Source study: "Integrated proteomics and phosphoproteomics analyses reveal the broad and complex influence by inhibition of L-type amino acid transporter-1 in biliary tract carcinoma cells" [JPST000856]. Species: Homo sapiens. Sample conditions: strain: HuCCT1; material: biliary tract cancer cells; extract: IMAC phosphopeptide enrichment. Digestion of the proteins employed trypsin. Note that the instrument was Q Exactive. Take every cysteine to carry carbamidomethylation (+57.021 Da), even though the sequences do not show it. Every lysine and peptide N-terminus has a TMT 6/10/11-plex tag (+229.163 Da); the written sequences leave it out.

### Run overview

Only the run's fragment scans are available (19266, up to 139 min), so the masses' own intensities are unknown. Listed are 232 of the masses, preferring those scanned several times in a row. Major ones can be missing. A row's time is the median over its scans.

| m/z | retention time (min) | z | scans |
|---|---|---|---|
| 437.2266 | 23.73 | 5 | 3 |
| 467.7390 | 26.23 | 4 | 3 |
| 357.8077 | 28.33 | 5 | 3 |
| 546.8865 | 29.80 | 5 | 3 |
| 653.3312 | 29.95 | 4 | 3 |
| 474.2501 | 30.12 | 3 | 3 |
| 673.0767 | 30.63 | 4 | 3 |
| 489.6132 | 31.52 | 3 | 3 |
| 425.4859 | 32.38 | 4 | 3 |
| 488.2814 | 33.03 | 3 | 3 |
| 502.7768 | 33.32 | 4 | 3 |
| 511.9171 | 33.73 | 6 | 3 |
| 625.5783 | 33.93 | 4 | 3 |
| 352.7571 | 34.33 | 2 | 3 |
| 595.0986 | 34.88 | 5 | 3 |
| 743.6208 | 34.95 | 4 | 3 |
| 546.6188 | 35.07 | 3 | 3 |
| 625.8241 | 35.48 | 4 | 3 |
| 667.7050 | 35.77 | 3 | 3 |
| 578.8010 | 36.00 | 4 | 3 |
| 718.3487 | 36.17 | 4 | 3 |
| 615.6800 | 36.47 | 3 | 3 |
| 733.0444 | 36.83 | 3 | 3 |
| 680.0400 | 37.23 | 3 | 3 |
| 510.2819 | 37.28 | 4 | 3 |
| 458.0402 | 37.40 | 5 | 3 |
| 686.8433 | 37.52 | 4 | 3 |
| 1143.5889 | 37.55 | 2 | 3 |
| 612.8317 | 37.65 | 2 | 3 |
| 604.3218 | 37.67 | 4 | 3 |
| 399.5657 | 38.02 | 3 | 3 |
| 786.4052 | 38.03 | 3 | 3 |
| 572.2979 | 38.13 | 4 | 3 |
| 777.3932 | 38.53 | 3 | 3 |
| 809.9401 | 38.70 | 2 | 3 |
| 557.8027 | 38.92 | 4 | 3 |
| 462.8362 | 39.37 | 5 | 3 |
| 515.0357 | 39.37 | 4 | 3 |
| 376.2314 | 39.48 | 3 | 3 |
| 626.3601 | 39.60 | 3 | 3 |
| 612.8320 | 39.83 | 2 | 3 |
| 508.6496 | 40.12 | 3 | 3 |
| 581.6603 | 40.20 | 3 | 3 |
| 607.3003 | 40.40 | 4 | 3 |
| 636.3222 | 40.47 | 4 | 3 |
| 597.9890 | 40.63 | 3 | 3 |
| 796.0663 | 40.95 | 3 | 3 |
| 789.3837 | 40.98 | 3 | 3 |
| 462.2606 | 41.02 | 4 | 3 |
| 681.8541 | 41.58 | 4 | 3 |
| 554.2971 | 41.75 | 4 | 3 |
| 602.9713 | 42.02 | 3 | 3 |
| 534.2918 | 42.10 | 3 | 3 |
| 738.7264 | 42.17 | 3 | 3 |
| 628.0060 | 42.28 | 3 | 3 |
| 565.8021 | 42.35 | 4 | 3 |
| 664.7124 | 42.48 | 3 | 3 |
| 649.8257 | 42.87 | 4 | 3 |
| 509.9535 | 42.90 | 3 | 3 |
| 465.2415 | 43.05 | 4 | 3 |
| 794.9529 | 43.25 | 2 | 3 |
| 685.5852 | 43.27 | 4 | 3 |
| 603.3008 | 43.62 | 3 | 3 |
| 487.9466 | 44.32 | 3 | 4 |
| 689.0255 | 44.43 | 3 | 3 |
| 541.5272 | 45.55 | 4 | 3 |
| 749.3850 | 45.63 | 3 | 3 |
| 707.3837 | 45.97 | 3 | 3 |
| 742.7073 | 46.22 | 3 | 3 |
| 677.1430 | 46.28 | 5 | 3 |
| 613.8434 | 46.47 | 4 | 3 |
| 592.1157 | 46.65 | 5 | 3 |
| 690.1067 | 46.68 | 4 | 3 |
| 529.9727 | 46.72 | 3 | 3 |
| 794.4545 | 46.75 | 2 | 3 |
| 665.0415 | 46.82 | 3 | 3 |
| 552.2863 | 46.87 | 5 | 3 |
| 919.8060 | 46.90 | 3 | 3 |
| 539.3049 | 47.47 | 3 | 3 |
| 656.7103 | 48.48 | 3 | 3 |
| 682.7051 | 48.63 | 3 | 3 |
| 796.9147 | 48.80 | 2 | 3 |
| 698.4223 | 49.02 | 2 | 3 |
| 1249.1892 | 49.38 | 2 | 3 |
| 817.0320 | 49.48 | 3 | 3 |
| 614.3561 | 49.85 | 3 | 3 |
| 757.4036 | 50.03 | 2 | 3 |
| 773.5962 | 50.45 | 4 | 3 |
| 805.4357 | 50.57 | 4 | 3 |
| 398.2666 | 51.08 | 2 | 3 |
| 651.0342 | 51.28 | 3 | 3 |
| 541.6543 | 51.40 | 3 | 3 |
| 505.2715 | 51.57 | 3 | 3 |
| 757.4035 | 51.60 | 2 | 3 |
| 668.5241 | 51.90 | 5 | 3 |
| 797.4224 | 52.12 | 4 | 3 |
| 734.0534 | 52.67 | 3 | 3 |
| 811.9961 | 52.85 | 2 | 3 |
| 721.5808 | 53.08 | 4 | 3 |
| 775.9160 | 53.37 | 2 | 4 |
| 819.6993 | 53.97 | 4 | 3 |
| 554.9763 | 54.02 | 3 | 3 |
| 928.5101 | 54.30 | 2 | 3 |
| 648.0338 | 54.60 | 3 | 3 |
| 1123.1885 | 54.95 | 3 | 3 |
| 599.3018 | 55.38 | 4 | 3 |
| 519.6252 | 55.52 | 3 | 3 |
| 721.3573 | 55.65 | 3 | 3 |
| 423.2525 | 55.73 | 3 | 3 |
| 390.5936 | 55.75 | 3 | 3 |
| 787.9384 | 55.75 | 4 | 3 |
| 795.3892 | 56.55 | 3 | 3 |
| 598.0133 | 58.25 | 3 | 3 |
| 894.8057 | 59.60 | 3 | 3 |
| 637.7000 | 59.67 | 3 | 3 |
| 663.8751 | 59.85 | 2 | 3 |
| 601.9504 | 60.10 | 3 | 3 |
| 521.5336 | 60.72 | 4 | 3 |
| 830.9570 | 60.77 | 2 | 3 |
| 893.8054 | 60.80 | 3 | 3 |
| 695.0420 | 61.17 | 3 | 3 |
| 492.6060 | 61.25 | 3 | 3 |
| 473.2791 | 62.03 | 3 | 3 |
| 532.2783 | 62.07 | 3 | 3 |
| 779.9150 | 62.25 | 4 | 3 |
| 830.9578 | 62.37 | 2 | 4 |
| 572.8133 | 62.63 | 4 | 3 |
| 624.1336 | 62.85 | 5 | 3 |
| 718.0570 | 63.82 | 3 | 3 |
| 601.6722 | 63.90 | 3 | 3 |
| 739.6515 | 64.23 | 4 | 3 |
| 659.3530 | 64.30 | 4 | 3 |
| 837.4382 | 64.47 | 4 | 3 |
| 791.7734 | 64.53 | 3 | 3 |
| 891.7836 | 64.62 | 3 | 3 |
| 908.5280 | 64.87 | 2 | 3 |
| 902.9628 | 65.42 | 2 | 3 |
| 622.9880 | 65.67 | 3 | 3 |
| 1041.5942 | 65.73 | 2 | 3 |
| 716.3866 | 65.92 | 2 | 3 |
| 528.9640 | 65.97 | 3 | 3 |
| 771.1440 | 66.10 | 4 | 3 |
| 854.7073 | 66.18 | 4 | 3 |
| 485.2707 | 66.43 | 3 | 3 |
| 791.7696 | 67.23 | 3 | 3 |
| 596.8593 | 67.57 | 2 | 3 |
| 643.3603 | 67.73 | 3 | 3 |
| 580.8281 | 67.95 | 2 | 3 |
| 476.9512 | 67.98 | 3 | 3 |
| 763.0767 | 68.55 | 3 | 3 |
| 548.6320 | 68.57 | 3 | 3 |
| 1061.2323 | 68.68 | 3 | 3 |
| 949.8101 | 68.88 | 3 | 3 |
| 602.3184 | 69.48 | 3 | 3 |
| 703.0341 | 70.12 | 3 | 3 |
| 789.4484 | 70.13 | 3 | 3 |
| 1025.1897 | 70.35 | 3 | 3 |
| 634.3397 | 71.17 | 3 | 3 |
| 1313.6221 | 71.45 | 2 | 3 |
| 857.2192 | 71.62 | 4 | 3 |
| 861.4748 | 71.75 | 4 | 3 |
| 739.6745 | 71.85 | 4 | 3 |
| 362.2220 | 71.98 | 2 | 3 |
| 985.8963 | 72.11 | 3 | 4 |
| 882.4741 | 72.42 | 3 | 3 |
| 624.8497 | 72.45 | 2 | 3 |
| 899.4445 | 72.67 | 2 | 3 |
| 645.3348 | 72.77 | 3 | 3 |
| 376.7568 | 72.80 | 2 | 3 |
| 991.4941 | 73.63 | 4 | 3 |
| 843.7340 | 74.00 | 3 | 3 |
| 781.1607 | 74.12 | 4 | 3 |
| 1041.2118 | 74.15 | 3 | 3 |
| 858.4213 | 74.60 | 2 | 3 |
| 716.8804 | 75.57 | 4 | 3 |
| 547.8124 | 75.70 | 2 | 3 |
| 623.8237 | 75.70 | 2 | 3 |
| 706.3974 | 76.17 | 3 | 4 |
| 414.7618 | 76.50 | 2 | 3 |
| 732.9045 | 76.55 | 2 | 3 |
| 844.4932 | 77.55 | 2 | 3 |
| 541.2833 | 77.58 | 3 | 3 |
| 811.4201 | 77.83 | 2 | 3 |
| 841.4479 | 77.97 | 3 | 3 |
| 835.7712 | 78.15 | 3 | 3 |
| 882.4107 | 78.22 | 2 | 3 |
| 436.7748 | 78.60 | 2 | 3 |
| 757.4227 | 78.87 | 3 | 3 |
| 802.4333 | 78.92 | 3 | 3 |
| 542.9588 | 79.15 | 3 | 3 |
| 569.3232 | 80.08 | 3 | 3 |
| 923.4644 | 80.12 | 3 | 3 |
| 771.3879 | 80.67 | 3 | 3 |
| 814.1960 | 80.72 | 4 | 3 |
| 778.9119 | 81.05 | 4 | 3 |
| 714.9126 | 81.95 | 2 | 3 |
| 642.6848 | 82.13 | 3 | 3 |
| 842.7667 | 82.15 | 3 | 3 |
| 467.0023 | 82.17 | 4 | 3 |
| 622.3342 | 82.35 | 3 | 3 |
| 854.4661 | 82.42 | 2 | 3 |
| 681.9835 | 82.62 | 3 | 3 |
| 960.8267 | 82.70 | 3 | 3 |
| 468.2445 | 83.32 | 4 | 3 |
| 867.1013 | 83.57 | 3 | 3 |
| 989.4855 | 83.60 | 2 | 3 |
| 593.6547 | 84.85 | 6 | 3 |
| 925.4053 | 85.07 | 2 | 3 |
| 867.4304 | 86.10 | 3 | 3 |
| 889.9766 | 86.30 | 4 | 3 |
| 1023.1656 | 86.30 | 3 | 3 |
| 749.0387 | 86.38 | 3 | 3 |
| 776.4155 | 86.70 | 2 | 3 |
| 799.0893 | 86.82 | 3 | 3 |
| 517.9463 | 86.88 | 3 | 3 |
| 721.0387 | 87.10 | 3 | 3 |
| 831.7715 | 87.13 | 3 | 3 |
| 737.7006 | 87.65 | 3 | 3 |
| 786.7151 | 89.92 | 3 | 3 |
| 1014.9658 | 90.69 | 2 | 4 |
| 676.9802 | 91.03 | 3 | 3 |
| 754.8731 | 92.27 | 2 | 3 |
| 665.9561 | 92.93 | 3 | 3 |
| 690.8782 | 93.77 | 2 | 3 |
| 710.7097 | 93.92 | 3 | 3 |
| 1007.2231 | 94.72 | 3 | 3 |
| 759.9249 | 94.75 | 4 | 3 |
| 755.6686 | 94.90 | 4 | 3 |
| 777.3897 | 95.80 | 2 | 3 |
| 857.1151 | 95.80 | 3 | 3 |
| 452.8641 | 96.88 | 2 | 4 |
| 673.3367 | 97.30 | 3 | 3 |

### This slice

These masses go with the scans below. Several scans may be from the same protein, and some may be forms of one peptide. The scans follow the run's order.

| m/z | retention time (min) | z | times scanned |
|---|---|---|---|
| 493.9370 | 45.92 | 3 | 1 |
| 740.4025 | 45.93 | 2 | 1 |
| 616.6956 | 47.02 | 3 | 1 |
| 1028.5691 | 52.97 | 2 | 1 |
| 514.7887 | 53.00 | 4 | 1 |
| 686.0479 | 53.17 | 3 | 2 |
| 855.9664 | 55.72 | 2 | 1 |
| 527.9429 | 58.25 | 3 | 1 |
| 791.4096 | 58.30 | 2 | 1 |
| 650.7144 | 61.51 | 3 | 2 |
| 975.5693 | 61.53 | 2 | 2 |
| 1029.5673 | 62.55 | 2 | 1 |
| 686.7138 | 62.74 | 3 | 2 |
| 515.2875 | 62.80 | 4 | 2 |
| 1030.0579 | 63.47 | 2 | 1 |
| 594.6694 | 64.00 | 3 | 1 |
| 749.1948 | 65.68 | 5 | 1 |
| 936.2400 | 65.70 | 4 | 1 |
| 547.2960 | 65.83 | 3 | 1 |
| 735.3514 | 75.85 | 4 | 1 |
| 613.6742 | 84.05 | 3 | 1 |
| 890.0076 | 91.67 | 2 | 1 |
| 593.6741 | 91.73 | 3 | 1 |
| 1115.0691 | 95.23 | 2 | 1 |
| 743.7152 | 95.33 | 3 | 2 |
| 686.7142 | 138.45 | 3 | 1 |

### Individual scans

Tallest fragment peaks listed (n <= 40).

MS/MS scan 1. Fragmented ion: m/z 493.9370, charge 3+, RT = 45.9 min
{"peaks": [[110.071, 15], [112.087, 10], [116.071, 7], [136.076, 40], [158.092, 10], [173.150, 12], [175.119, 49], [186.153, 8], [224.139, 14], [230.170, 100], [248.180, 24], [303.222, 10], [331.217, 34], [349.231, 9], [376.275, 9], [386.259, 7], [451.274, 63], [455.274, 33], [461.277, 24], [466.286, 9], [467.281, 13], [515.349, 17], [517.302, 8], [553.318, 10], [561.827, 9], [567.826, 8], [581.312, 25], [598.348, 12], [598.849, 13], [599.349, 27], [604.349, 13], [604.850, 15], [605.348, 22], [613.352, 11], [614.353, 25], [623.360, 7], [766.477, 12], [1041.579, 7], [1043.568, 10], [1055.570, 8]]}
Possible identities: {"TYSS[+79.9663]SLKR": "low, 45%", "TYSSS[+79.9663]LKR": "low, 40%"}
The doubt is over which residue is modified.
Labelled peaks for the first candidate: {"intact tag": 230.170, "y1": 175.119, "imm. Y": 136.076, "b1": 331.217, "b3": 581.312, "p-H3PO4³⁺": 461.277, "y2-NH3": 515.349, "b7-H3PO4²⁺ 13C": 604.850, "b7-H3PO4²⁺": 604.349, "y1-NH3": 158.092, "a1": 303.222, "imm. R-NH3": 112.087, "a3": 553.318, "a2": 466.286}

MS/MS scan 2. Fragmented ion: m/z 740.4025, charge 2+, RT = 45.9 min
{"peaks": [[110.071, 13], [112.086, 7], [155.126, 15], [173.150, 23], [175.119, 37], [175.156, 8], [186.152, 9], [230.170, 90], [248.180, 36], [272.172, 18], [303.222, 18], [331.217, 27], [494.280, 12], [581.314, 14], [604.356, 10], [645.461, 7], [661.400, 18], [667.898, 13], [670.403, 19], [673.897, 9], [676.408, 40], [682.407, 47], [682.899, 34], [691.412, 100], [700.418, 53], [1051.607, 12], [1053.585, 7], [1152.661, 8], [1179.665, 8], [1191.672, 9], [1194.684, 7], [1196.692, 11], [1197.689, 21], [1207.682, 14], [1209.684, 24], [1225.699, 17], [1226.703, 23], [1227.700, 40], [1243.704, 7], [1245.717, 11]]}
Possible identities: {"TYSSS[+79.9663]LKR": "low, 55%", "TYSS[+79.9663]SLKR": "low, 45%"}
The doubt is over which residue is modified.
Labelled peaks for the first candidate: {"p-H3PO4²⁺": 691.412, "intact tag": 230.170, "y1": 175.119, "b1": 331.217, "a1": 303.222, "b3": 581.314, "b2": 494.280, "y7-H3PO4": 1051.607, "b7-H3PO4²⁺": 604.356, "y3": 645.461, "imm. R-NH3": 112.086}

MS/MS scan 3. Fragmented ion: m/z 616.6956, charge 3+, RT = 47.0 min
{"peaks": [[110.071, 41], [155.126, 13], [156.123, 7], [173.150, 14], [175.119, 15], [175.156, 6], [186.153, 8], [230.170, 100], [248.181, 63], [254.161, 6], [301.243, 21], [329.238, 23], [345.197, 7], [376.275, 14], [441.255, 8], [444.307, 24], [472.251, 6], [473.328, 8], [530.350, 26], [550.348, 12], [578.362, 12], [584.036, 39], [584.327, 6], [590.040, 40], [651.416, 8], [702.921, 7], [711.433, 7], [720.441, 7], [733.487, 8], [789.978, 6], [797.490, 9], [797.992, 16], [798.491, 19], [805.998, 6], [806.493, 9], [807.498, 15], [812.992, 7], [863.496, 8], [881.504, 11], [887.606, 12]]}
Possible identities: {"VPRS[+79.9663]PDKPGK": "high, 98%"}
Labelled peaks: {"intact tag": 230.170, "p-H3PO4³⁺": 584.036, "y3": 530.350, "y4²⁺": 444.307, "b1": 329.238, "a1": 301.243, "y1": 376.275, "y4": 887.606, "y6²⁺": 550.348, "b6-H3PO4": 863.496, "b4-H3PO4": 651.416, "y9-H3PO4²⁺": 711.433}

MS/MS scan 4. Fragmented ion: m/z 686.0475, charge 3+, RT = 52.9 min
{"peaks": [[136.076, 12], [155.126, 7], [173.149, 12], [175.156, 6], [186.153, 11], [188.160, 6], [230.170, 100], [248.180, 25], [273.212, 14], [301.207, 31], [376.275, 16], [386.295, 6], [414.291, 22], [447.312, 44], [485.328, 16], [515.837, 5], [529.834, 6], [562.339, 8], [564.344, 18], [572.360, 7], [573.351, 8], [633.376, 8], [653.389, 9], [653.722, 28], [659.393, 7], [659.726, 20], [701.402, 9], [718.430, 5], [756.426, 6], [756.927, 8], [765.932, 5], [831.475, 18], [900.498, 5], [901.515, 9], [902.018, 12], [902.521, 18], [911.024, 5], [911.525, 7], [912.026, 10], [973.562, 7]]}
Possible identities: {"ALASEKS[+79.9663]PTADAK": "high, 99%"}
Labelled peaks: {"intact tag": 230.170, "y2": 447.312, "b1": 301.207, "b2": 414.291, "b7-H3PO4²⁺": 564.344, "y6": 831.475, "b3": 485.328, "y1": 376.275, "a1": 273.212, "b5": 701.402, "p-H3PO4³⁺": 653.389, "b11-H3PO4²⁺ 13C": 756.927, "y3": 562.339, "y4": 633.376, "b4": 572.360, "b6²⁺": 529.834, "b11-H3PO4²⁺": 756.426, "a2": 386.295, "y7-H3PO4": 900.498}

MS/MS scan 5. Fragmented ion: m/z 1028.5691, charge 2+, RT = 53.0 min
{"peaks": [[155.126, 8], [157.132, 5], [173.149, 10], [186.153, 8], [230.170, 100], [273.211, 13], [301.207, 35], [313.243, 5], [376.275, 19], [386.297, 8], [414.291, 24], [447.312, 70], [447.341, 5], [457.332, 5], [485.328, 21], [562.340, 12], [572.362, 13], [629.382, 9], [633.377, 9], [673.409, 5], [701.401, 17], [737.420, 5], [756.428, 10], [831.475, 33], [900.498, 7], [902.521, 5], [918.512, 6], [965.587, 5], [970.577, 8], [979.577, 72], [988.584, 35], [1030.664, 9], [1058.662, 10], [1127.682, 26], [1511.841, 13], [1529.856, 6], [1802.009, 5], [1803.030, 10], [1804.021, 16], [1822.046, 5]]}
The same neutral mass as scan 4, in a different charge state and at about the same time. Recurring here: that scan's b3, b4, b5, y1, y2, y3, y4 and y6.
Possible identities: {"ALASEKS[+79.9663]PTADAK": "high, 99%"}
Labelled peaks: {"intact tag": 230.170, "p-H3PO4²⁺": 979.577, "y2": 447.312, "b1": 301.207, "y6": 831.475, "b7-H3PO4": 1127.682, "b2": 414.291, "b3": 485.328, "y1": 376.275, "b5": 701.401, "a1": 273.211, "b11-H3PO4": 1511.841, "b4": 572.362, "y3": 562.340, "b6": 1058.662, "b11-H3PO4²⁺": 756.428, "y4": 633.377, "y8-H3PO4²⁺": 629.382, "a6": 1030.664, "a2": 386.297, "y7-H3PO4": 900.498, "a3": 457.332, "y10-H3PO4²⁺": 737.420, "a5": 673.409}

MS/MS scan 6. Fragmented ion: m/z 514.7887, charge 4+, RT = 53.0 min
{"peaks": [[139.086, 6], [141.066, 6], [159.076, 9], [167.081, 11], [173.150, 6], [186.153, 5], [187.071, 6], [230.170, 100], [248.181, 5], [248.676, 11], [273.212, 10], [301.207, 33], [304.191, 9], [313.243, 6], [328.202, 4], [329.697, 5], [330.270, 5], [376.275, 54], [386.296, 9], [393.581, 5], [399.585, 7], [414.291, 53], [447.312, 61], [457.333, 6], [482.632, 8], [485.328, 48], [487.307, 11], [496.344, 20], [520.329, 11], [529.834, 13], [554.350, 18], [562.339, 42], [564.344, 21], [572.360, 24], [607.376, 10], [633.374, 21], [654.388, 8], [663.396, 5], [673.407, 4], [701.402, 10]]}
The same neutral mass as scan 5, at another charge and at about the same time. The peaks in common include scan 5's b2, b3, b4, b5, y1, y2, y3 and y4.
Possible identities: {"ALASEKS[+79.9663]PTADAK": "high, 98%"}
Labelled peaks: {"intact tag": 230.170, "y2": 447.312, "y1": 376.275, "b2": 414.291, "b3": 485.328, "y3": 562.339, "b1": 301.207, "b4": 572.360, "y4": 633.374, "b7-H3PO4²⁺": 564.344, "b4-H2O": 554.350, "b6²⁺": 529.834, "int EK": 487.307, "b5": 701.402, "a1": 273.212, "a2": 386.296, "int AS": 159.076, "int AS-H2O": 141.066, "a3": 457.333, "int AD": 187.071, "b9-H3PO4²⁺": 663.396, "a5": 673.407}

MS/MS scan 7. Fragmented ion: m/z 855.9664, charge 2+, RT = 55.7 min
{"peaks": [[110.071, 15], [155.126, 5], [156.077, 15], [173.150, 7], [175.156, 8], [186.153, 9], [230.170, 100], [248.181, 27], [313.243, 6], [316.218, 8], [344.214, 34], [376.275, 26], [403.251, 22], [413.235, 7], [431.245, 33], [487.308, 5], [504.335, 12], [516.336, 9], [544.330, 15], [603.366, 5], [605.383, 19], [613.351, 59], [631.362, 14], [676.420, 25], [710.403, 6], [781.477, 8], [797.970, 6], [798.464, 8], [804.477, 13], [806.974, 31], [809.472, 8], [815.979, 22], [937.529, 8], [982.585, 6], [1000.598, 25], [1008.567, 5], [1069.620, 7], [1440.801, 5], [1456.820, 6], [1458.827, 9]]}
Possible identities: {"NSLS[+79.9663]PVQATQK": "high, 99%"}
Labelled peaks: {"intact tag": 230.170, "b4-H3PO4": 613.351, "b1": 344.214, "b2": 431.245, "p-H3PO4²⁺": 806.974, "y1": 376.275, "y4": 676.420, "y7": 1000.598, "a2": 403.251, "y3": 605.383, "b3": 544.330, "y5": 804.477, "y2": 504.335, "a3": 516.336, "a1": 316.218, "b6-H3PO4": 809.472, "b7-H3PO4": 937.529, "y8-H3PO4": 1069.620, "b2-H2O": 413.235, "b5-H3PO4": 710.403, "y7-H2O": 982.585, "y2-NH3": 487.308, "b8-H3PO4": 1008.567}

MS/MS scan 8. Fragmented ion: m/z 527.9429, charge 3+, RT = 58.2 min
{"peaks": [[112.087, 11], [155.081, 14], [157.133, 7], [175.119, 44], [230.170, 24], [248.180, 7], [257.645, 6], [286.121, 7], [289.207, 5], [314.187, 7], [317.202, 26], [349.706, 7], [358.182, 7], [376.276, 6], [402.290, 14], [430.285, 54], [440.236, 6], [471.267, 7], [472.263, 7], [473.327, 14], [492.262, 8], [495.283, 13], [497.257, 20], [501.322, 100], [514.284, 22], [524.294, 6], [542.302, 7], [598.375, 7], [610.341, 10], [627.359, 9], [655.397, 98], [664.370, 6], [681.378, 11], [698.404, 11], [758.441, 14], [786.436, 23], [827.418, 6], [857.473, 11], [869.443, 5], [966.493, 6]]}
Possible identities: {"SLAPGMALGS[+79.9663]GRR": "high, 99%"}
Labelled peaks: {"b3": 501.322, "b5": 655.397, "b2": 430.285, "y1": 175.119, "b1": 317.202, "intact tag": 230.170, "b6": 786.436, "y5-H3PO4": 514.284, "a6": 758.441, "int PG": 155.081, "a2": 402.290, "a3": 473.327, "p-H3PO4³⁺": 495.283, "b7": 857.473, "y7-H3PO4": 698.404, "imm. R-NH3": 112.087, "y10-H3PO4²⁺": 492.262, "y7-H3PO4²⁺": 349.706, "b4": 598.375, "int PGM": 286.121, "y5-H3PO4²⁺": 257.645, "a1": 289.207}

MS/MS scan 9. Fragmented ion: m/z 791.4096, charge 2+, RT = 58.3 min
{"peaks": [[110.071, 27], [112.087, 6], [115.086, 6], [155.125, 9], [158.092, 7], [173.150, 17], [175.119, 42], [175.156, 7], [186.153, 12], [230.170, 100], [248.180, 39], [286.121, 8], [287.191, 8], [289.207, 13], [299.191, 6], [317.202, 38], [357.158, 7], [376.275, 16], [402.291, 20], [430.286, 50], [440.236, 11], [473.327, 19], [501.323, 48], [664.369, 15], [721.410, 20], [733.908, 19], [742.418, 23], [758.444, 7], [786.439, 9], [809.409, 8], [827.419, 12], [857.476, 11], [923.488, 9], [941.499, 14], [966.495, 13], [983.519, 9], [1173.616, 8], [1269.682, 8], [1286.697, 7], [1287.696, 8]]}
Same neutral mass as scan 8, in a different charge state and at about the same time. The peaks in common include scan 8's b1, b2, b3, b6, b7 and y1.
Possible identities: {"SLAPGMALGS[+79.9663]GRR": "high, 99%"}
Labelled peaks: {"intact tag": 230.170, "b2": 430.286, "b3": 501.323, "y1": 175.119, "b1": 317.202, "p-H3PO4²⁺": 742.418, "a2": 402.291, "a3": 473.327, "a1": 289.207, "b7": 857.476, "b6": 786.439, "y10-H3PO4": 983.519, "int PGM": 286.121, "int APGM": 357.158, "a6": 758.444, "y1-NH3": 158.092, "imm. R-NH3": 112.087}

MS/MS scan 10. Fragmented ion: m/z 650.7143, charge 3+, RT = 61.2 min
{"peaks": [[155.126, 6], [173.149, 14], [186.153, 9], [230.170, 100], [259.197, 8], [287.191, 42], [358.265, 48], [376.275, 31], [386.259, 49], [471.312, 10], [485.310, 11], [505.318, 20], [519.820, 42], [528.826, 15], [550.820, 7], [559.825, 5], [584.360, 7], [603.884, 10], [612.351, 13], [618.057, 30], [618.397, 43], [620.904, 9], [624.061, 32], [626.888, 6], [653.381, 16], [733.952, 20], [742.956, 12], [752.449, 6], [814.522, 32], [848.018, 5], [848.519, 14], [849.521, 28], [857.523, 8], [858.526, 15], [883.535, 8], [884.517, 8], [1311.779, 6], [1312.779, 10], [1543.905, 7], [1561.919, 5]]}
Possible identities: {"GVPEKS[+79.9663]PVLEK": "high, 99%"}
Labelled peaks: {"intact tag": 230.170, "b2": 386.259, "a2": 358.265, "y3": 618.397, "b6-H3PO4²⁺": 519.820, "b1": 287.191, "y5": 814.522, "y1": 376.275, "p-H3PO4³⁺": 618.057, "y9-H3PO4²⁺": 733.952, "y2": 505.318, "b4": 612.351, "b5²⁺": 485.310, "y7-H3PO4²⁺": 620.904, "y6-H3PO4": 883.535, "a1": 259.197, "a4": 584.360}

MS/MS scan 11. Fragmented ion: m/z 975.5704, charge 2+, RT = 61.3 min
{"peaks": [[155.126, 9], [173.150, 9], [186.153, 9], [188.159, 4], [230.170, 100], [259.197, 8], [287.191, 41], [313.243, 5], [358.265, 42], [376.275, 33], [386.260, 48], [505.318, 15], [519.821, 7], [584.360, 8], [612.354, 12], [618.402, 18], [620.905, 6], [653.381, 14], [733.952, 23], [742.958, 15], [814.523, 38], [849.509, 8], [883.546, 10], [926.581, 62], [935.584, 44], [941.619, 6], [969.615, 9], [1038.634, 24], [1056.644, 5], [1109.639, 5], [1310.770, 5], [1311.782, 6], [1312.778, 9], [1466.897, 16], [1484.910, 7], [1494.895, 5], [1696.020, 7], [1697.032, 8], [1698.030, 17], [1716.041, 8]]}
The same neutral mass as scan 10, in a different charge state and at about the same time. Shared peaks include scan 10's b1, b2, b4, y1, y2, y3 and y5.
Possible identities: {"GVPEKS[+79.9663]PVLEK": "high, 99%"}
Labelled peaks: {"intact tag": 230.170, "p-H3PO4²⁺": 926.581, "b2": 386.260, "a2": 358.265, "b1": 287.191, "y5": 814.523, "y1": 376.275, "b6-H3PO4": 1038.634, "y9-H3PO4²⁺": 733.952, "y3": 618.402, "y9-H3PO4": 1466.897, "y2": 505.318, "b4": 612.354, "y6-H3PO4": 883.546, "b5": 969.615, "a4": 584.360, "a1": 259.197, "b6-H3PO4²⁺": 519.821, "y7-H3PO4²⁺": 620.905, "a5": 941.619}

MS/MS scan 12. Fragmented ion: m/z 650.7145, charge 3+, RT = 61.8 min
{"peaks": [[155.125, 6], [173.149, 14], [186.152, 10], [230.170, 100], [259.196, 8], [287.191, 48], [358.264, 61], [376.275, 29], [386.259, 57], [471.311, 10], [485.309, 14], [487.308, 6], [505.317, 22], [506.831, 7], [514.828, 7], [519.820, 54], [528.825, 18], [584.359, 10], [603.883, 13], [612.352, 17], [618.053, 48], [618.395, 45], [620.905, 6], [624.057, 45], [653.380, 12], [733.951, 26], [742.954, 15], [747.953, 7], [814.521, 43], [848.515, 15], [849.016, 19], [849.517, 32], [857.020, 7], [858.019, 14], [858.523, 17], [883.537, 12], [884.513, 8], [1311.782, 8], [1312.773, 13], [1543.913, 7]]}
Same precursor as scan 10. Recurring here: that scan's b1, b2, b4, b5²⁺, y1, y2, y3 and y5.
Possible identities: {"GVPEKS[+79.9663]PVLEK": "high, 99%"}
Labelled peaks: {"intact tag": 230.170, "a2": 358.264, "b2": 386.259, "b6-H3PO4²⁺": 519.820, "b1": 287.191, "p-H3PO4³⁺": 618.053, "y3": 618.395, "y5": 814.521, "y1": 376.275, "y9-H3PO4²⁺": 733.951, "y2": 505.317, "b4": 612.352, "b5²⁺": 485.309, "y6-H3PO4": 883.537, "a4": 584.359, "a1": 259.196, "y2-H2O": 487.308, "y7-H3PO4²⁺": 620.905}

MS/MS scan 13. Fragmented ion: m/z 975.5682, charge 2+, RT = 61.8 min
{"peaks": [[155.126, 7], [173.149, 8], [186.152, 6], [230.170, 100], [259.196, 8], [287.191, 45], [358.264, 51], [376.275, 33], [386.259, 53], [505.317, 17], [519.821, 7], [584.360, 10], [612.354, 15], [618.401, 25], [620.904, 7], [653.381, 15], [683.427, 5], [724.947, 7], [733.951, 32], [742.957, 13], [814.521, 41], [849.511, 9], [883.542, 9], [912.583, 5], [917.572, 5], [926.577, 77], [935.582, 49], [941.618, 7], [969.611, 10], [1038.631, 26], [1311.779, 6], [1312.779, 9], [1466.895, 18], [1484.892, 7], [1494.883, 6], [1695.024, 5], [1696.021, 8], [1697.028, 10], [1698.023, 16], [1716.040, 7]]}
The same neutral mass as scan 12, at another charge and at about the same time. Shared peaks include that scan's b1, b2, b4, y1, y2, y3 and y5.
Possible identities: {"GVPEKS[+79.9663]PVLEK": "high, 99%"}
Labelled peaks: {"intact tag": 230.170, "p-H3PO4²⁺": 926.577, "b2": 386.259, "a2": 358.264, "b1": 287.191, "y5": 814.521, "y1": 376.275, "y9-H3PO4²⁺": 733.951, "b6-H3PO4": 1038.631, "y3": 618.401, "y9-H3PO4": 1466.895, "y2": 505.317, "b4": 612.354, "b5": 969.611, "a4": 584.360, "y6-H3PO4": 883.542, "a1": 259.196, "a5": 941.618, "y7-H3PO4²⁺": 620.904, "b6-H3PO4²⁺": 519.821, "int VPEK": 683.427}

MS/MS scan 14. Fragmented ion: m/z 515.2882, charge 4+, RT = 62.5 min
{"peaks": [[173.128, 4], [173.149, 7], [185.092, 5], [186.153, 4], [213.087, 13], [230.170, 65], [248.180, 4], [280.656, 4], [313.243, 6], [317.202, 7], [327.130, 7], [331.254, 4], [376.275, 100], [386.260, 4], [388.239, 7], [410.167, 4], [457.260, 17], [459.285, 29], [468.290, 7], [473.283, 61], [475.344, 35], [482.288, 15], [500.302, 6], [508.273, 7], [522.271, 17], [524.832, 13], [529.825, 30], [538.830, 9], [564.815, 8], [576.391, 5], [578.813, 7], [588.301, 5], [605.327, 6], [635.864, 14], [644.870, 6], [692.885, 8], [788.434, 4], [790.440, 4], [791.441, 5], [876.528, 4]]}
Possible identities: {"SAS[+79.9663]MKLPDNTVK": "high, 98%"}
Labelled peaks: {"y1": 376.275, "intact tag": 230.170, "b5-H3PO4²⁺": 473.283, "y2": 475.344, "b6-H3PO4²⁺": 529.825, "b5²⁺": 522.271, "b3-H3PO4": 457.260, "b8-H3PO4²⁺": 635.864, "int PD": 213.087, "b9-H3PO4²⁺": 692.885, "int PDN": 327.130, "b6²⁺": 578.813, "b1": 317.202, "b2": 388.239, "int PD-CO": 185.092, "y3": 576.391, "b4-H3PO4": 588.301, "y5-NH3": 788.434}

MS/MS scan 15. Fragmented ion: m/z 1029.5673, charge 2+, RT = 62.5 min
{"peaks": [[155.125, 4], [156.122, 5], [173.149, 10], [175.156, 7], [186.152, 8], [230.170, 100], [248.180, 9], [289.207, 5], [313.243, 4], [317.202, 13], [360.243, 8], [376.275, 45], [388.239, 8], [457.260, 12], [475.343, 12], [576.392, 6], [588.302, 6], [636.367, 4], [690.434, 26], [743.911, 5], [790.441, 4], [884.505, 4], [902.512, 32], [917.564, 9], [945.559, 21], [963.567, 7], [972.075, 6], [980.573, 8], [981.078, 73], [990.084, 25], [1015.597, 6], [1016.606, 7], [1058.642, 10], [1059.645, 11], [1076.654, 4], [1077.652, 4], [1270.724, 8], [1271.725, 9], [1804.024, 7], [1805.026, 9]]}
The same neutral mass as scan 14, in a different charge state and at about the same time. The peaks in common include that scan's b1, b2, y1, y2 and y3.
Possible identities: {"SAS[+79.9663]MKLPDNTVK": "high, 99%"}
Labelled peaks: {"intact tag": 230.170, "y1": 376.275, "y6": 902.512, "y4": 690.434, "b5-H3PO4": 945.559, "b1": 317.202, "b3-H3PO4": 457.260, "y2": 475.343, "b6-H3PO4 13C": 1059.645, "b6-H3PO4": 1058.642, "b8-H3PO4 13C": 1271.725, "b2": 388.239, "b8-H3PO4": 1270.724, "a2": 360.243, "p-H3PO4²⁺": 980.573, "y7 13C": 1016.606, "y3": 576.392, "b4-H3PO4": 588.302, "y7": 1015.597, "a1": 289.207, "y6-H2O": 884.505}

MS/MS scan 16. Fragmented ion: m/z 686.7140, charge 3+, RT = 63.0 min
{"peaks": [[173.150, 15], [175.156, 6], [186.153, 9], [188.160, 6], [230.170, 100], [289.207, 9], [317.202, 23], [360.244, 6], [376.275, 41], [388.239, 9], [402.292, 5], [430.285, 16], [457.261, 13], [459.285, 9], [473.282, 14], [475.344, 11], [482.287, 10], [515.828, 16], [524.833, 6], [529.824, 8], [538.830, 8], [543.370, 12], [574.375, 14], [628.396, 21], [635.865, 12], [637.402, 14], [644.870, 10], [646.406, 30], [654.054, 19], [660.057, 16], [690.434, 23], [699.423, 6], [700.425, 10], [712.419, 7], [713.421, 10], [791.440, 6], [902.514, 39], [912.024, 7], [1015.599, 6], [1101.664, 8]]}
Same neutral mass as scan 15, in a different charge state and at about the same time. Recurring here: scan 15's b1, b2, y1, y2, y4, y6 and y7.
Possible identities: {"SAS[+79.9663]MKLPDNTVK": "high, 99%"}
Labelled peaks: {"intact tag": 230.170, "y1": 376.275, "y6": 902.514, "b1": 317.202, "y4": 690.434, "p-H3PO4³⁺": 654.054, "b5-H3PO4²⁺": 473.282, "b3-H3PO4": 457.261, "b8-H3PO4²⁺": 635.865, "y2": 475.344, "a1": 289.207, "b2": 388.239, "b6-H3PO4²⁺": 529.824, "y7": 1015.599, "a2": 360.244}

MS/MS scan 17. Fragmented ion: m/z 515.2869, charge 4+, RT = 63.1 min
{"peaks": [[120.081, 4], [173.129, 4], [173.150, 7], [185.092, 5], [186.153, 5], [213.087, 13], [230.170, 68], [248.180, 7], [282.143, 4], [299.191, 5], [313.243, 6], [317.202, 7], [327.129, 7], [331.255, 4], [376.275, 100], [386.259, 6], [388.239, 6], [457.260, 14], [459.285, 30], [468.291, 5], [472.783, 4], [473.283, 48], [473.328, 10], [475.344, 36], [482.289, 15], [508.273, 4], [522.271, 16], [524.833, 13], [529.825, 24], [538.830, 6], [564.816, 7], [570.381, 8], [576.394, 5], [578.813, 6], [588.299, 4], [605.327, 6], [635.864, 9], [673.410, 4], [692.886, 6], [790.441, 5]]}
The same neutral mass as scan 15, at another charge. Shared peaks include that scan's b1, b2, y1, y2 and y3.
Possible identities: {"SAS[+79.9663]MKLPDNTVK": "high, 98%"}
Labelled peaks: {"y1": 376.275, "intact tag": 230.170, "b5-H3PO4²⁺": 473.283, "y2": 475.344, "b6-H3PO4²⁺": 529.825, "b5²⁺": 522.271, "b3-H3PO4": 457.260, "int PD": 213.087, "b8-H3PO4²⁺": 635.864, "b1": 317.202, "int PDN": 327.129, "b9-H3PO4²⁺": 692.886, "b2": 388.239, "b6²⁺": 578.813, "y3": 576.394, "int PD-CO": 185.092, "b4-H3PO4": 588.299, "y4-NH3": 673.410}

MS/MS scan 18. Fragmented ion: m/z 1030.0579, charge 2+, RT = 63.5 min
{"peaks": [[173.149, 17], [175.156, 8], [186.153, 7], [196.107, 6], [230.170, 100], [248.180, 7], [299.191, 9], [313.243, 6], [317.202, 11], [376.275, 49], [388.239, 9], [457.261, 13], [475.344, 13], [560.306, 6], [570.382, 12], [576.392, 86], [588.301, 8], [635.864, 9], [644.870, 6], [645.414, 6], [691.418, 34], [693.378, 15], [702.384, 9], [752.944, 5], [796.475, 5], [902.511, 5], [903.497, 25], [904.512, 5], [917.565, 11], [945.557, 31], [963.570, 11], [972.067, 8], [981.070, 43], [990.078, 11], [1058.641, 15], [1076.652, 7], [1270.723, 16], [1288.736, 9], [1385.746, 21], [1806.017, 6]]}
Possible identities: {"SAS[+79.9663]MKLPDNTVK at M+1": "medium, 65%", "SASMKLPDN[+0.9840]T[+79.9663]VK": "very low, 25%", "SASMKLPDNT[+79.9663]VK at M+1": "very low, 10%"}
Labelled peaks for the first candidate: {"intact tag": 230.170, "y3": 576.392, "y1": 376.275, "b5-H3PO4": 945.557, "b8-H3PO4": 1270.723, "b6-H3PO4": 1058.641, "y2": 475.344, "b3-H3PO4": 457.261, "b1": 317.202, "b8-H3PO4²⁺": 635.864, "b2": 388.239, "b4-H3PO4": 588.301, "y6": 902.511}

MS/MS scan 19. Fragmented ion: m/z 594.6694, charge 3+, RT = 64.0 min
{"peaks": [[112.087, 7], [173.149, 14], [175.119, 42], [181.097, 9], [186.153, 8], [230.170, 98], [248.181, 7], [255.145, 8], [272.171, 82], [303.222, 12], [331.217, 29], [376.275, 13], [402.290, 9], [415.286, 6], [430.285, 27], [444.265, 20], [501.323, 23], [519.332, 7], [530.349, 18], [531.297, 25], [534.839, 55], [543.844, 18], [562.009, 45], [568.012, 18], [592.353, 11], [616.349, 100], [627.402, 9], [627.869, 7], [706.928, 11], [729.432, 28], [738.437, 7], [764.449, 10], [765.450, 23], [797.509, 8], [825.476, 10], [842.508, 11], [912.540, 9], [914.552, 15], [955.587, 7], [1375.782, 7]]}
Possible identities: {"TVANLLS[+79.9663]GKSPR at M+1": "fairly high, 90%"}
Labelled peaks: {"intact tag": 230.170, "y2": 272.171, "y8-H3PO4²⁺": 534.839, "y1": 175.119, "b1": 331.217, "b2": 430.285, "b3": 501.323, "a1": 303.222, "y6-H3PO4": 842.508, "a2": 402.290, "y2-NH3": 255.145, "imm. R-NH3": 112.087, "y7-H3PO4": 955.587}

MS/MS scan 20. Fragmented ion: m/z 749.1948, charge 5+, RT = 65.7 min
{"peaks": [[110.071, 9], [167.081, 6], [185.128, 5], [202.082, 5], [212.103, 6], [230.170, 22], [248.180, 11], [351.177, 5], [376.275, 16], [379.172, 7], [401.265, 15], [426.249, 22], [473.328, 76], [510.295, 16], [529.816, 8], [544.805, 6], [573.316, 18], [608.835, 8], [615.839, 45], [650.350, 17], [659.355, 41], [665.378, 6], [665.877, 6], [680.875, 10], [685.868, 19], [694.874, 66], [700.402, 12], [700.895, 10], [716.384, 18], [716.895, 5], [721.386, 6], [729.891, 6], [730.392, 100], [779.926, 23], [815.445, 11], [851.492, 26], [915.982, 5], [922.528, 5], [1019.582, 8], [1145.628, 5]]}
Possible identities: {"KVDEGAGDSAAVASGGAQTLALAGS[+79.9663]PAPSGHPK": "high, 99%"}
Labelled peaks: {"b11²⁺": 730.392, "y2": 473.328, "b10²⁺": 694.874, "b8²⁺": 615.839, "b9²⁺": 659.355, "y6": 851.492, "b12²⁺": 779.926, "y6²⁺": 426.249, "intact tag": 230.170, "b10-H2O²⁺": 685.868, "y10-H3PO4²⁺": 573.316, "b9-H2O²⁺": 650.350, "y1": 376.275, "y8²⁺": 510.295, "b3²⁺": 401.265, "b13²⁺": 815.445, "y13-H3PO4²⁺": 700.895, "imm. H": 110.071, "b6²⁺": 529.816, "y11-H3PO4²⁺": 608.835, "y8": 1019.582, "int PSGH": 379.172, "y12-H3PO4²⁺ 13C": 665.877, "y9-H3PO4²⁺": 544.805, "y12-H3PO4²⁺": 665.378, "b11-H2O²⁺": 721.386, "b16²⁺": 915.982, "int LA": 185.128, "int SGG": 202.082, "y10-H3PO4": 1145.628, "y7": 922.528}

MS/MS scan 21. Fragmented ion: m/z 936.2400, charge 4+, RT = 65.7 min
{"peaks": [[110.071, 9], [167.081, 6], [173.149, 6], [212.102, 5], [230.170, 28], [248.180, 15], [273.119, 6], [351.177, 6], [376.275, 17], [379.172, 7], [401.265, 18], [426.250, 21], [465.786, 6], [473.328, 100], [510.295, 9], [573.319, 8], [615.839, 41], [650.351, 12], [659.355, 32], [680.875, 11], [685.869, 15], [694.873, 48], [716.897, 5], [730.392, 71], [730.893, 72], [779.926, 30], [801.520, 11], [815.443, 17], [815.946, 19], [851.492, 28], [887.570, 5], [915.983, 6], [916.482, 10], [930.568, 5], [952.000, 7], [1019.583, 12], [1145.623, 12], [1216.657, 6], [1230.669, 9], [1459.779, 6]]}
The same neutral mass as scan 20, in a different charge state and at about the same time. Recurring here: that scan's b13²⁺, b16²⁺, y1, y2, y6, y6²⁺, y8 and y8²⁺.
Possible identities: {"KVDEGAGDSAAVASGGAQTLALAGS[+79.9663]PAPSGHPK": "fairly high, 90%"}
Labelled peaks: {"y2": 473.328, "b11²⁺ 13C": 730.893, "b11²⁺": 730.392, "b10²⁺": 694.873, "b8²⁺": 615.839, "b9²⁺": 659.355, "b12²⁺": 779.926, "y6": 851.492, "intact tag": 230.170, "y6²⁺": 426.250, "b13²⁺ 13C": 815.946, "b3²⁺": 401.265, "b13²⁺": 815.443, "y1": 376.275, "b10-H2O²⁺": 685.869, "y8": 1019.583, "b9-H2O²⁺": 650.351, "y10-H3PO4": 1145.623, "b3": 801.520, "b16²⁺ 13C": 916.482, "y8²⁺": 510.295, "imm. H": 110.071, "b8": 1230.669, "y10-H3PO4²⁺": 573.319, "int PSGH": 379.172, "b4²⁺": 465.786, "y11-H3PO4": 1216.657, "int ASGG": 273.119, "b11": 1459.779, "b16²⁺": 915.983, "b4": 930.568}

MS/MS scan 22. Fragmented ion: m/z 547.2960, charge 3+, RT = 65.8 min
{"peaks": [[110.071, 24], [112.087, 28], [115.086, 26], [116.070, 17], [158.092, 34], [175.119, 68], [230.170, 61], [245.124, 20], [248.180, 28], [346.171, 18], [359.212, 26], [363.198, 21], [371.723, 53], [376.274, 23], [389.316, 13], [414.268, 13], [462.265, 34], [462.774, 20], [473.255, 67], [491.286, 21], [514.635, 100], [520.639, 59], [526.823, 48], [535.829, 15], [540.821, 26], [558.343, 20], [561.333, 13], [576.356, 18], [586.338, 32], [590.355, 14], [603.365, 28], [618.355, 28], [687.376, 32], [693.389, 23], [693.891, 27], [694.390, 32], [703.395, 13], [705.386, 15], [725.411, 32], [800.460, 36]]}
Possible identities: {"ENLRLS[+79.9663]GVVTSR": "high, 99%"}
Labelled peaks: {"p-H3PO4³⁺": 514.635, "y1": 175.119, "b2": 473.255, "intact tag": 230.170, "b4²⁺": 371.723, "y8-H3PO4": 800.460, "y1-NH3": 158.092, "y4": 462.265, "y7-H3PO4": 687.376, "b4-NH3": 725.411, "b3": 586.338, "y6": 618.355, "imm. R-NH3": 112.087, "b8-H3PO4²⁺": 540.821, "b1": 359.212, "y3": 363.198, "b7-H3PO4²⁺": 491.286, "b6-H3PO4²⁺": 462.774, "a3": 558.343, "y2-NH3": 245.124, "y3-NH3": 346.171, "b9-H3PO4²⁺": 590.355, "y5": 561.333}

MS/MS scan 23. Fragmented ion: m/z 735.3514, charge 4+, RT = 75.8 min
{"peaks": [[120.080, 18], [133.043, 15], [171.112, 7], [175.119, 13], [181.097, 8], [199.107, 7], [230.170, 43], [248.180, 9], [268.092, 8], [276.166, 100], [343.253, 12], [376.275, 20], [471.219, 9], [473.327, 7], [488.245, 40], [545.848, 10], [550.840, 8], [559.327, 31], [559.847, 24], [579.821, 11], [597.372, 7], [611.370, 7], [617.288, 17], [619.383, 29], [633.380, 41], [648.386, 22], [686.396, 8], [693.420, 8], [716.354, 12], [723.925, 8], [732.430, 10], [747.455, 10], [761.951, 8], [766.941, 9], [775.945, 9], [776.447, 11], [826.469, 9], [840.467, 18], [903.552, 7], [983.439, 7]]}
Possible identities: {"LGPGRPLPTFPTSECTS[+79.9663]DVEPDTR": "low, 60%", "LGPGRPLPTFPTSECT[+79.9663]SDVEPDTR": "very low, 25%"}
The doubt is over which residue is modified.
Labelled peaks for the first candidate: {"y2": 276.166, "intact tag": 230.170, "b10²⁺": 633.380, "y4": 488.245, "b9²⁺": 559.847, "imm. F": 120.080, "b14²⁺": 840.467, "y5": 617.288, "imm. C(cam)": 133.043, "y1": 175.119, "y6": 716.354, "b1": 343.253, "b13²⁺ 13C": 776.447, "b12²⁺": 732.430, "b13²⁺": 775.945, "y4-NH3": 471.219, "b13-H2O²⁺": 766.941, "b9-H2O²⁺": 550.840, "int PT-H2O": 181.097, "b5-NH3": 693.420, "int PT-CO": 171.112, "b7-NH3": 903.552, "int PT": 199.107}

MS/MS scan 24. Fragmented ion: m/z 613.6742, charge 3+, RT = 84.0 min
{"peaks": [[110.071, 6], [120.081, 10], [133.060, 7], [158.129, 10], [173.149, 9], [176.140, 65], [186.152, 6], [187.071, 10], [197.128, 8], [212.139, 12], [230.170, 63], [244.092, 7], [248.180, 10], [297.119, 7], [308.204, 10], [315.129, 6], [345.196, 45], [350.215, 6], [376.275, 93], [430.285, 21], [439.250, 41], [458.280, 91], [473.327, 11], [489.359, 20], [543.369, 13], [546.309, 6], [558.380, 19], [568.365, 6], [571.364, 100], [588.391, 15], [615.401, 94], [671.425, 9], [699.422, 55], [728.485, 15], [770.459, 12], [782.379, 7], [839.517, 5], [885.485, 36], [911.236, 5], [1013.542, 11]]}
Possible identities: {"DLLQADQLGS[+79.9663]LK": "high, 99%"}
Labelled peaks: {"b3": 571.364, "y4-H3PO4": 615.401, "y1": 376.275, "b2": 458.280, "intact tag": 230.170, "b4": 699.422, "b1": 345.196, "b6": 885.485, "a2": 430.285, "y2": 489.359, "y3-H3PO4": 558.380, "y5-H3PO4": 728.485, "a3": 543.369, "b5": 770.459, "b7": 1013.542, "y4-H3PO4²⁺": 308.204, "int AD": 187.071, "a4": 671.425, "int DQ": 244.092, "int QAD": 315.129}

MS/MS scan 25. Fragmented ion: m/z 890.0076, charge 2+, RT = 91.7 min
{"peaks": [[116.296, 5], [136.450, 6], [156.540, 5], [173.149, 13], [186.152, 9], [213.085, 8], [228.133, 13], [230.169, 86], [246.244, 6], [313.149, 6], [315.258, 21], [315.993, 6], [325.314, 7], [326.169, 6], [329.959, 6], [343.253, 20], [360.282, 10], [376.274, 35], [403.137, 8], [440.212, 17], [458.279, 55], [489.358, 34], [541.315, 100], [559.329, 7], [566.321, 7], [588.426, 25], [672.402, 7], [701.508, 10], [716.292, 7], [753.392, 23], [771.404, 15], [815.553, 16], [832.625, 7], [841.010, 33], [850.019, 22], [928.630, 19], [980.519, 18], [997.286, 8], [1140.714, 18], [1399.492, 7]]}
Possible identities: {"LDT[+79.9663]PDINIVLK": "high, 99%"}
Labelled peaks: {"b3-H3PO4": 541.315, "intact tag": 230.169, "b2": 458.279, "y1": 376.274, "y2": 489.358, "p-H3PO4²⁺": 841.010, "y3": 588.426, "b5-H3PO4": 753.392, "a1": 315.258, "b1": 343.253, "y6": 928.630, "b7-H3PO4": 980.519, "y8": 1140.714, "int PDIN": 440.212, "y5": 815.553, "int IN": 228.133, "y4": 701.508, "int PD": 213.085, "int PDI": 326.169}

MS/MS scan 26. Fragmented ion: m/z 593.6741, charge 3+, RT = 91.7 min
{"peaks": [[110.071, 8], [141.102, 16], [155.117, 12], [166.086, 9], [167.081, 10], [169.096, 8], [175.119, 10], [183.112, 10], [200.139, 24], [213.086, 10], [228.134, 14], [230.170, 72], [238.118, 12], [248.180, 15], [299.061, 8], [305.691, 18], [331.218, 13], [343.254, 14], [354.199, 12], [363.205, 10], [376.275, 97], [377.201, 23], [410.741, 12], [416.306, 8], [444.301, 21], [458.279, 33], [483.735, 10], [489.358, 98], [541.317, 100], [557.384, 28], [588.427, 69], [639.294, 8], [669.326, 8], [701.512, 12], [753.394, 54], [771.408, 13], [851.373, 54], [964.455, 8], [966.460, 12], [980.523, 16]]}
The same neutral mass as scan 25, in a different charge state and at about the same time. Recurring here: that scan's b1, b2, y1, y2, y3 and y4.
Possible identities: {"LDT[+79.9663]PDINIVLK": "high, 99%"}
Labelled peaks: {"b3-H3PO4": 541.317, "y2": 489.358, "y1": 376.275, "intact tag": 230.170, "y3": 588.427, "b5": 851.373, "b5-H3PO4": 753.394, "b2": 458.279, "int IN-CO": 200.139, "b7-H3PO4": 980.523, "b1": 343.254, "int IN": 228.134, "y4": 701.512, "int PD": 213.086, "b3": 639.294, "b6": 964.455}

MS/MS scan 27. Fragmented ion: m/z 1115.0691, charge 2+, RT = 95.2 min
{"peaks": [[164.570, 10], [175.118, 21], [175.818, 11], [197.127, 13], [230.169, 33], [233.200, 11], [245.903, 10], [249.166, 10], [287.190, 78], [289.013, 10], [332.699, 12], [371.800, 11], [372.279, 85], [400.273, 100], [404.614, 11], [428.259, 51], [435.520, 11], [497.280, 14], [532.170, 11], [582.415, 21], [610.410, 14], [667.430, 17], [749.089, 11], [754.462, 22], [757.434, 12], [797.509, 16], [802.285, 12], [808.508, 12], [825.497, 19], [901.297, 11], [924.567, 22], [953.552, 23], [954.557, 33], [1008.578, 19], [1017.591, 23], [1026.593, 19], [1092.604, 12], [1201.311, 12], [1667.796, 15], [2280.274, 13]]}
Possible identities: {"GLPLGSAVSS[+79.9663]PVLFS[+79.9663]PVGR": "fairly high, 85%", "GLPLGSAVS[+79.9663]SPVLFS[+79.9663]PVGR": "very low, 10%"}
The doubt is over which residue is modified.
Labelled peaks for the first candidate: {"b2": 400.273, "a2": 372.279, "b1": 287.190, "y4": 428.259, "intact tag": 230.169, "y9-H3PO4": 953.552, "b8": 924.567, "b6": 754.462, "y1": 175.118, "a4": 582.415, "b7": 825.497, "b5": 667.430, "a7": 797.509, "y5-H3PO4": 497.280, "b4": 610.410, "int PV": 197.127, "y7-H3PO4": 757.434}

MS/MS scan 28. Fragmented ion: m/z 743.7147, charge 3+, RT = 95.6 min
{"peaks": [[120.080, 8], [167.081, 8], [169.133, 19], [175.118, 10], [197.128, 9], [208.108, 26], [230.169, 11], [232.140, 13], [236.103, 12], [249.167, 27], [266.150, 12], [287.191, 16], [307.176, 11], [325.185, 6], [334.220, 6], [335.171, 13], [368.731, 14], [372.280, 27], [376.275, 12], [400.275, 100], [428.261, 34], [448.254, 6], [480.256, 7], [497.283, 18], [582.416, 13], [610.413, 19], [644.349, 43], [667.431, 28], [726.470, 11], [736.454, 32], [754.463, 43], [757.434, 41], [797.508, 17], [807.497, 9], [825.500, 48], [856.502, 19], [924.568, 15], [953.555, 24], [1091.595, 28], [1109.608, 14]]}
Same neutral mass as scan 27, in a different charge state and at about the same time. The peaks in common include scan 27's b2, b4, b5, b6, b7, b8, y1 and y4.
Possible identities: {"GLPLGSAVSS[+79.9663]PVLFS[+79.9663]PVGR": "medium, 80%", "GLPLGSAVS[+79.9663]SPVLFS[+79.9663]PVGR": "very low, 20%"}
The doubt is over which residue is modified.
Labelled peaks for the first candidate: {"b2": 400.275, "b7": 825.500, "y6-H3PO4": 644.349, "b6": 754.463, "y7-H3PO4": 757.434, "y4": 428.261, "b6-H2O": 736.454, "b5": 667.431, "a2": 372.280, "y9-H3PO4": 953.555, "b4": 610.413, "int PV-CO": 169.133, "y8-H3PO4": 856.502, "y5-H3PO4": 497.283, "a7": 797.508, "b1": 287.191, "b8": 924.568, "a4": 582.416, "y2": 232.140, "a6": 726.470, "intact tag": 230.169, "y1": 175.118, "int PV": 197.128, "b7-H2O": 807.497, "imm. F": 120.080}

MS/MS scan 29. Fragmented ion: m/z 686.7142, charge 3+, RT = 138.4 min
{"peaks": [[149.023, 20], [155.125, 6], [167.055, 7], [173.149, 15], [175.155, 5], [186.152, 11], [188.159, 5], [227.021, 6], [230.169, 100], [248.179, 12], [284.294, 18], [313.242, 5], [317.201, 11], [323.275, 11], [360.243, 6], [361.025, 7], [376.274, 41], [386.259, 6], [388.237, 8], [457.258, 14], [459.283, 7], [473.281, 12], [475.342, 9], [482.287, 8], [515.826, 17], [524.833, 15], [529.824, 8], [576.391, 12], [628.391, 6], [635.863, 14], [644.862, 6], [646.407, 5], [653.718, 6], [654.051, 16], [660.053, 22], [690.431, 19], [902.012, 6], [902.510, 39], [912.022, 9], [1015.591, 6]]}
The same precursor as scan 16, but 75 min later. Shared peaks include scan 16's b1, b2, y1, y2, y4, y6 and y7.
Possible identities: {"SAS[+79.9663]MKLPDNTVK": "high, 99%"}
Labelled peaks: {"intact tag": 230.169, "y1": 376.274, "y6": 902.510, "y4": 690.431, "p-H3PO4³⁺": 654.051, "b3-H3PO4": 457.258, "b8-H3PO4²⁺": 635.863, "b5-H3PO4²⁺": 473.281, "y3": 576.391, "b1": 317.201, "y2": 475.342, "b6-H3PO4²⁺": 529.824, "b2": 388.237, "a2": 360.243, "y7": 1015.591}

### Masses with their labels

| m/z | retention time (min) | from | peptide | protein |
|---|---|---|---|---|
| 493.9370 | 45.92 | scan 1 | TYSS[+79.9663]SLKR (site uncertain) | LAD1 |
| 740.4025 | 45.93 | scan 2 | TYSSS[+79.9663]LKR (site uncertain) | LAD1 |
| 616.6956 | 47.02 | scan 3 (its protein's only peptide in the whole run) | VPRS[+79.9663]PDKPGK | FOXA2 (rests on one peptide) |
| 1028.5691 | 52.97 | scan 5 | ALASEKS[+79.9663]PTADAK | LAD1 |
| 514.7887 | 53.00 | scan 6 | ALASEKS[+79.9663]PTADAK | LAD1 |
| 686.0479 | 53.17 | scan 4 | ALASEKS[+79.9663]PTADAK | LAD1 |
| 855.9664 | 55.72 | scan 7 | NSLS[+79.9663]PVQATQK | LAD1 |
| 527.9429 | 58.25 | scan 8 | SLAPGMALGS[+79.9663]GRR | LAD1 |
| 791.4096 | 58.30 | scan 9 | SLAPGMALGS[+79.9663]GRR | LAD1 |
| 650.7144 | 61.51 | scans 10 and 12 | GVPEKS[+79.9663]PVLEK | LAD1 |
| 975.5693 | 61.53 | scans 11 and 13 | GVPEKS[+79.9663]PVLEK | LAD1 |
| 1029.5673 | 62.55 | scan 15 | SAS[+79.9663]MKLPDNTVK | LAD1 |
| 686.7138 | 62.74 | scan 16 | SAS[+79.9663]MKLPDNTVK | LAD1 |
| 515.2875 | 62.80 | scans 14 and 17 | SAS[+79.9663]MKLPDNTVK | LAD1 |
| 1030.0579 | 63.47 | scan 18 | SAS[+79.9663]MKLPDNTVK at M+1 (modification uncertain) | LAD1 |
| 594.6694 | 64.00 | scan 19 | TVANLLS[+79.9663]GKSPR at M+1 | TCOF1 |
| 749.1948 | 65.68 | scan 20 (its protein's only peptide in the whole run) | KVDEGAGDSAAVASGGAQTLALAGS[+79.9663]PAPSGHPK | OGFR (rests on one peptide) |
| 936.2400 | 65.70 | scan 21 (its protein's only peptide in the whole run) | KVDEGAGDSAAVASGGAQTLALAGS[+79.9663]PAPSGHPK | OGFR (rests on one peptide) |
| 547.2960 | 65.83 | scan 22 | ENLRLS[+79.9663]GVVTSR | LAD1 |
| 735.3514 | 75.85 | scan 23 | LGPGRPLPTFPTSECTS[+79.9663]DVEPDTR (site uncertain) | DDX54 |
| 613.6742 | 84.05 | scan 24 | DLLQADQLGS[+79.9663]LK | NUP133 |
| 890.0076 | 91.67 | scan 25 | LDT[+79.9663]PDINIVLK | NKTR |
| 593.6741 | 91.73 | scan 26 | LDT[+79.9663]PDINIVLK | NKTR |
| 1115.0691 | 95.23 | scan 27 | GLPLGSAVSS[+79.9663]PVLFS[+79.9663]PVGR (site uncertain) | NUP133 |
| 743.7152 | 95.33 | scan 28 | GLPLGSAVSS[+79.9663]PVLFS[+79.9663]PVGR (site uncertain) | NUP133 |
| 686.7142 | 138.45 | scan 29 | SAS[+79.9663]MKLPDNTVK | LAD1 |

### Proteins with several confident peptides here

- Scans 1, 2, 4, 5, 6, 7, 8, 9, 10, 11, 12, 13, 14, 15, 16, 17, 18, 22 and 29: 7 peptides of Ladinin-1 (LAD1, O00515). These scans cover residues 120-130, 172-182, 242-254, 266-278, 361-368, 392-403 and 463-474 of its 517 residues.
- Scans 24, 27 and 28: 2 peptides of Nuclear pore complex protein Nup133 (NUP133, Q8WUM0). These scans cover residues 36-54 and 1124-1135 of its 1156 residues.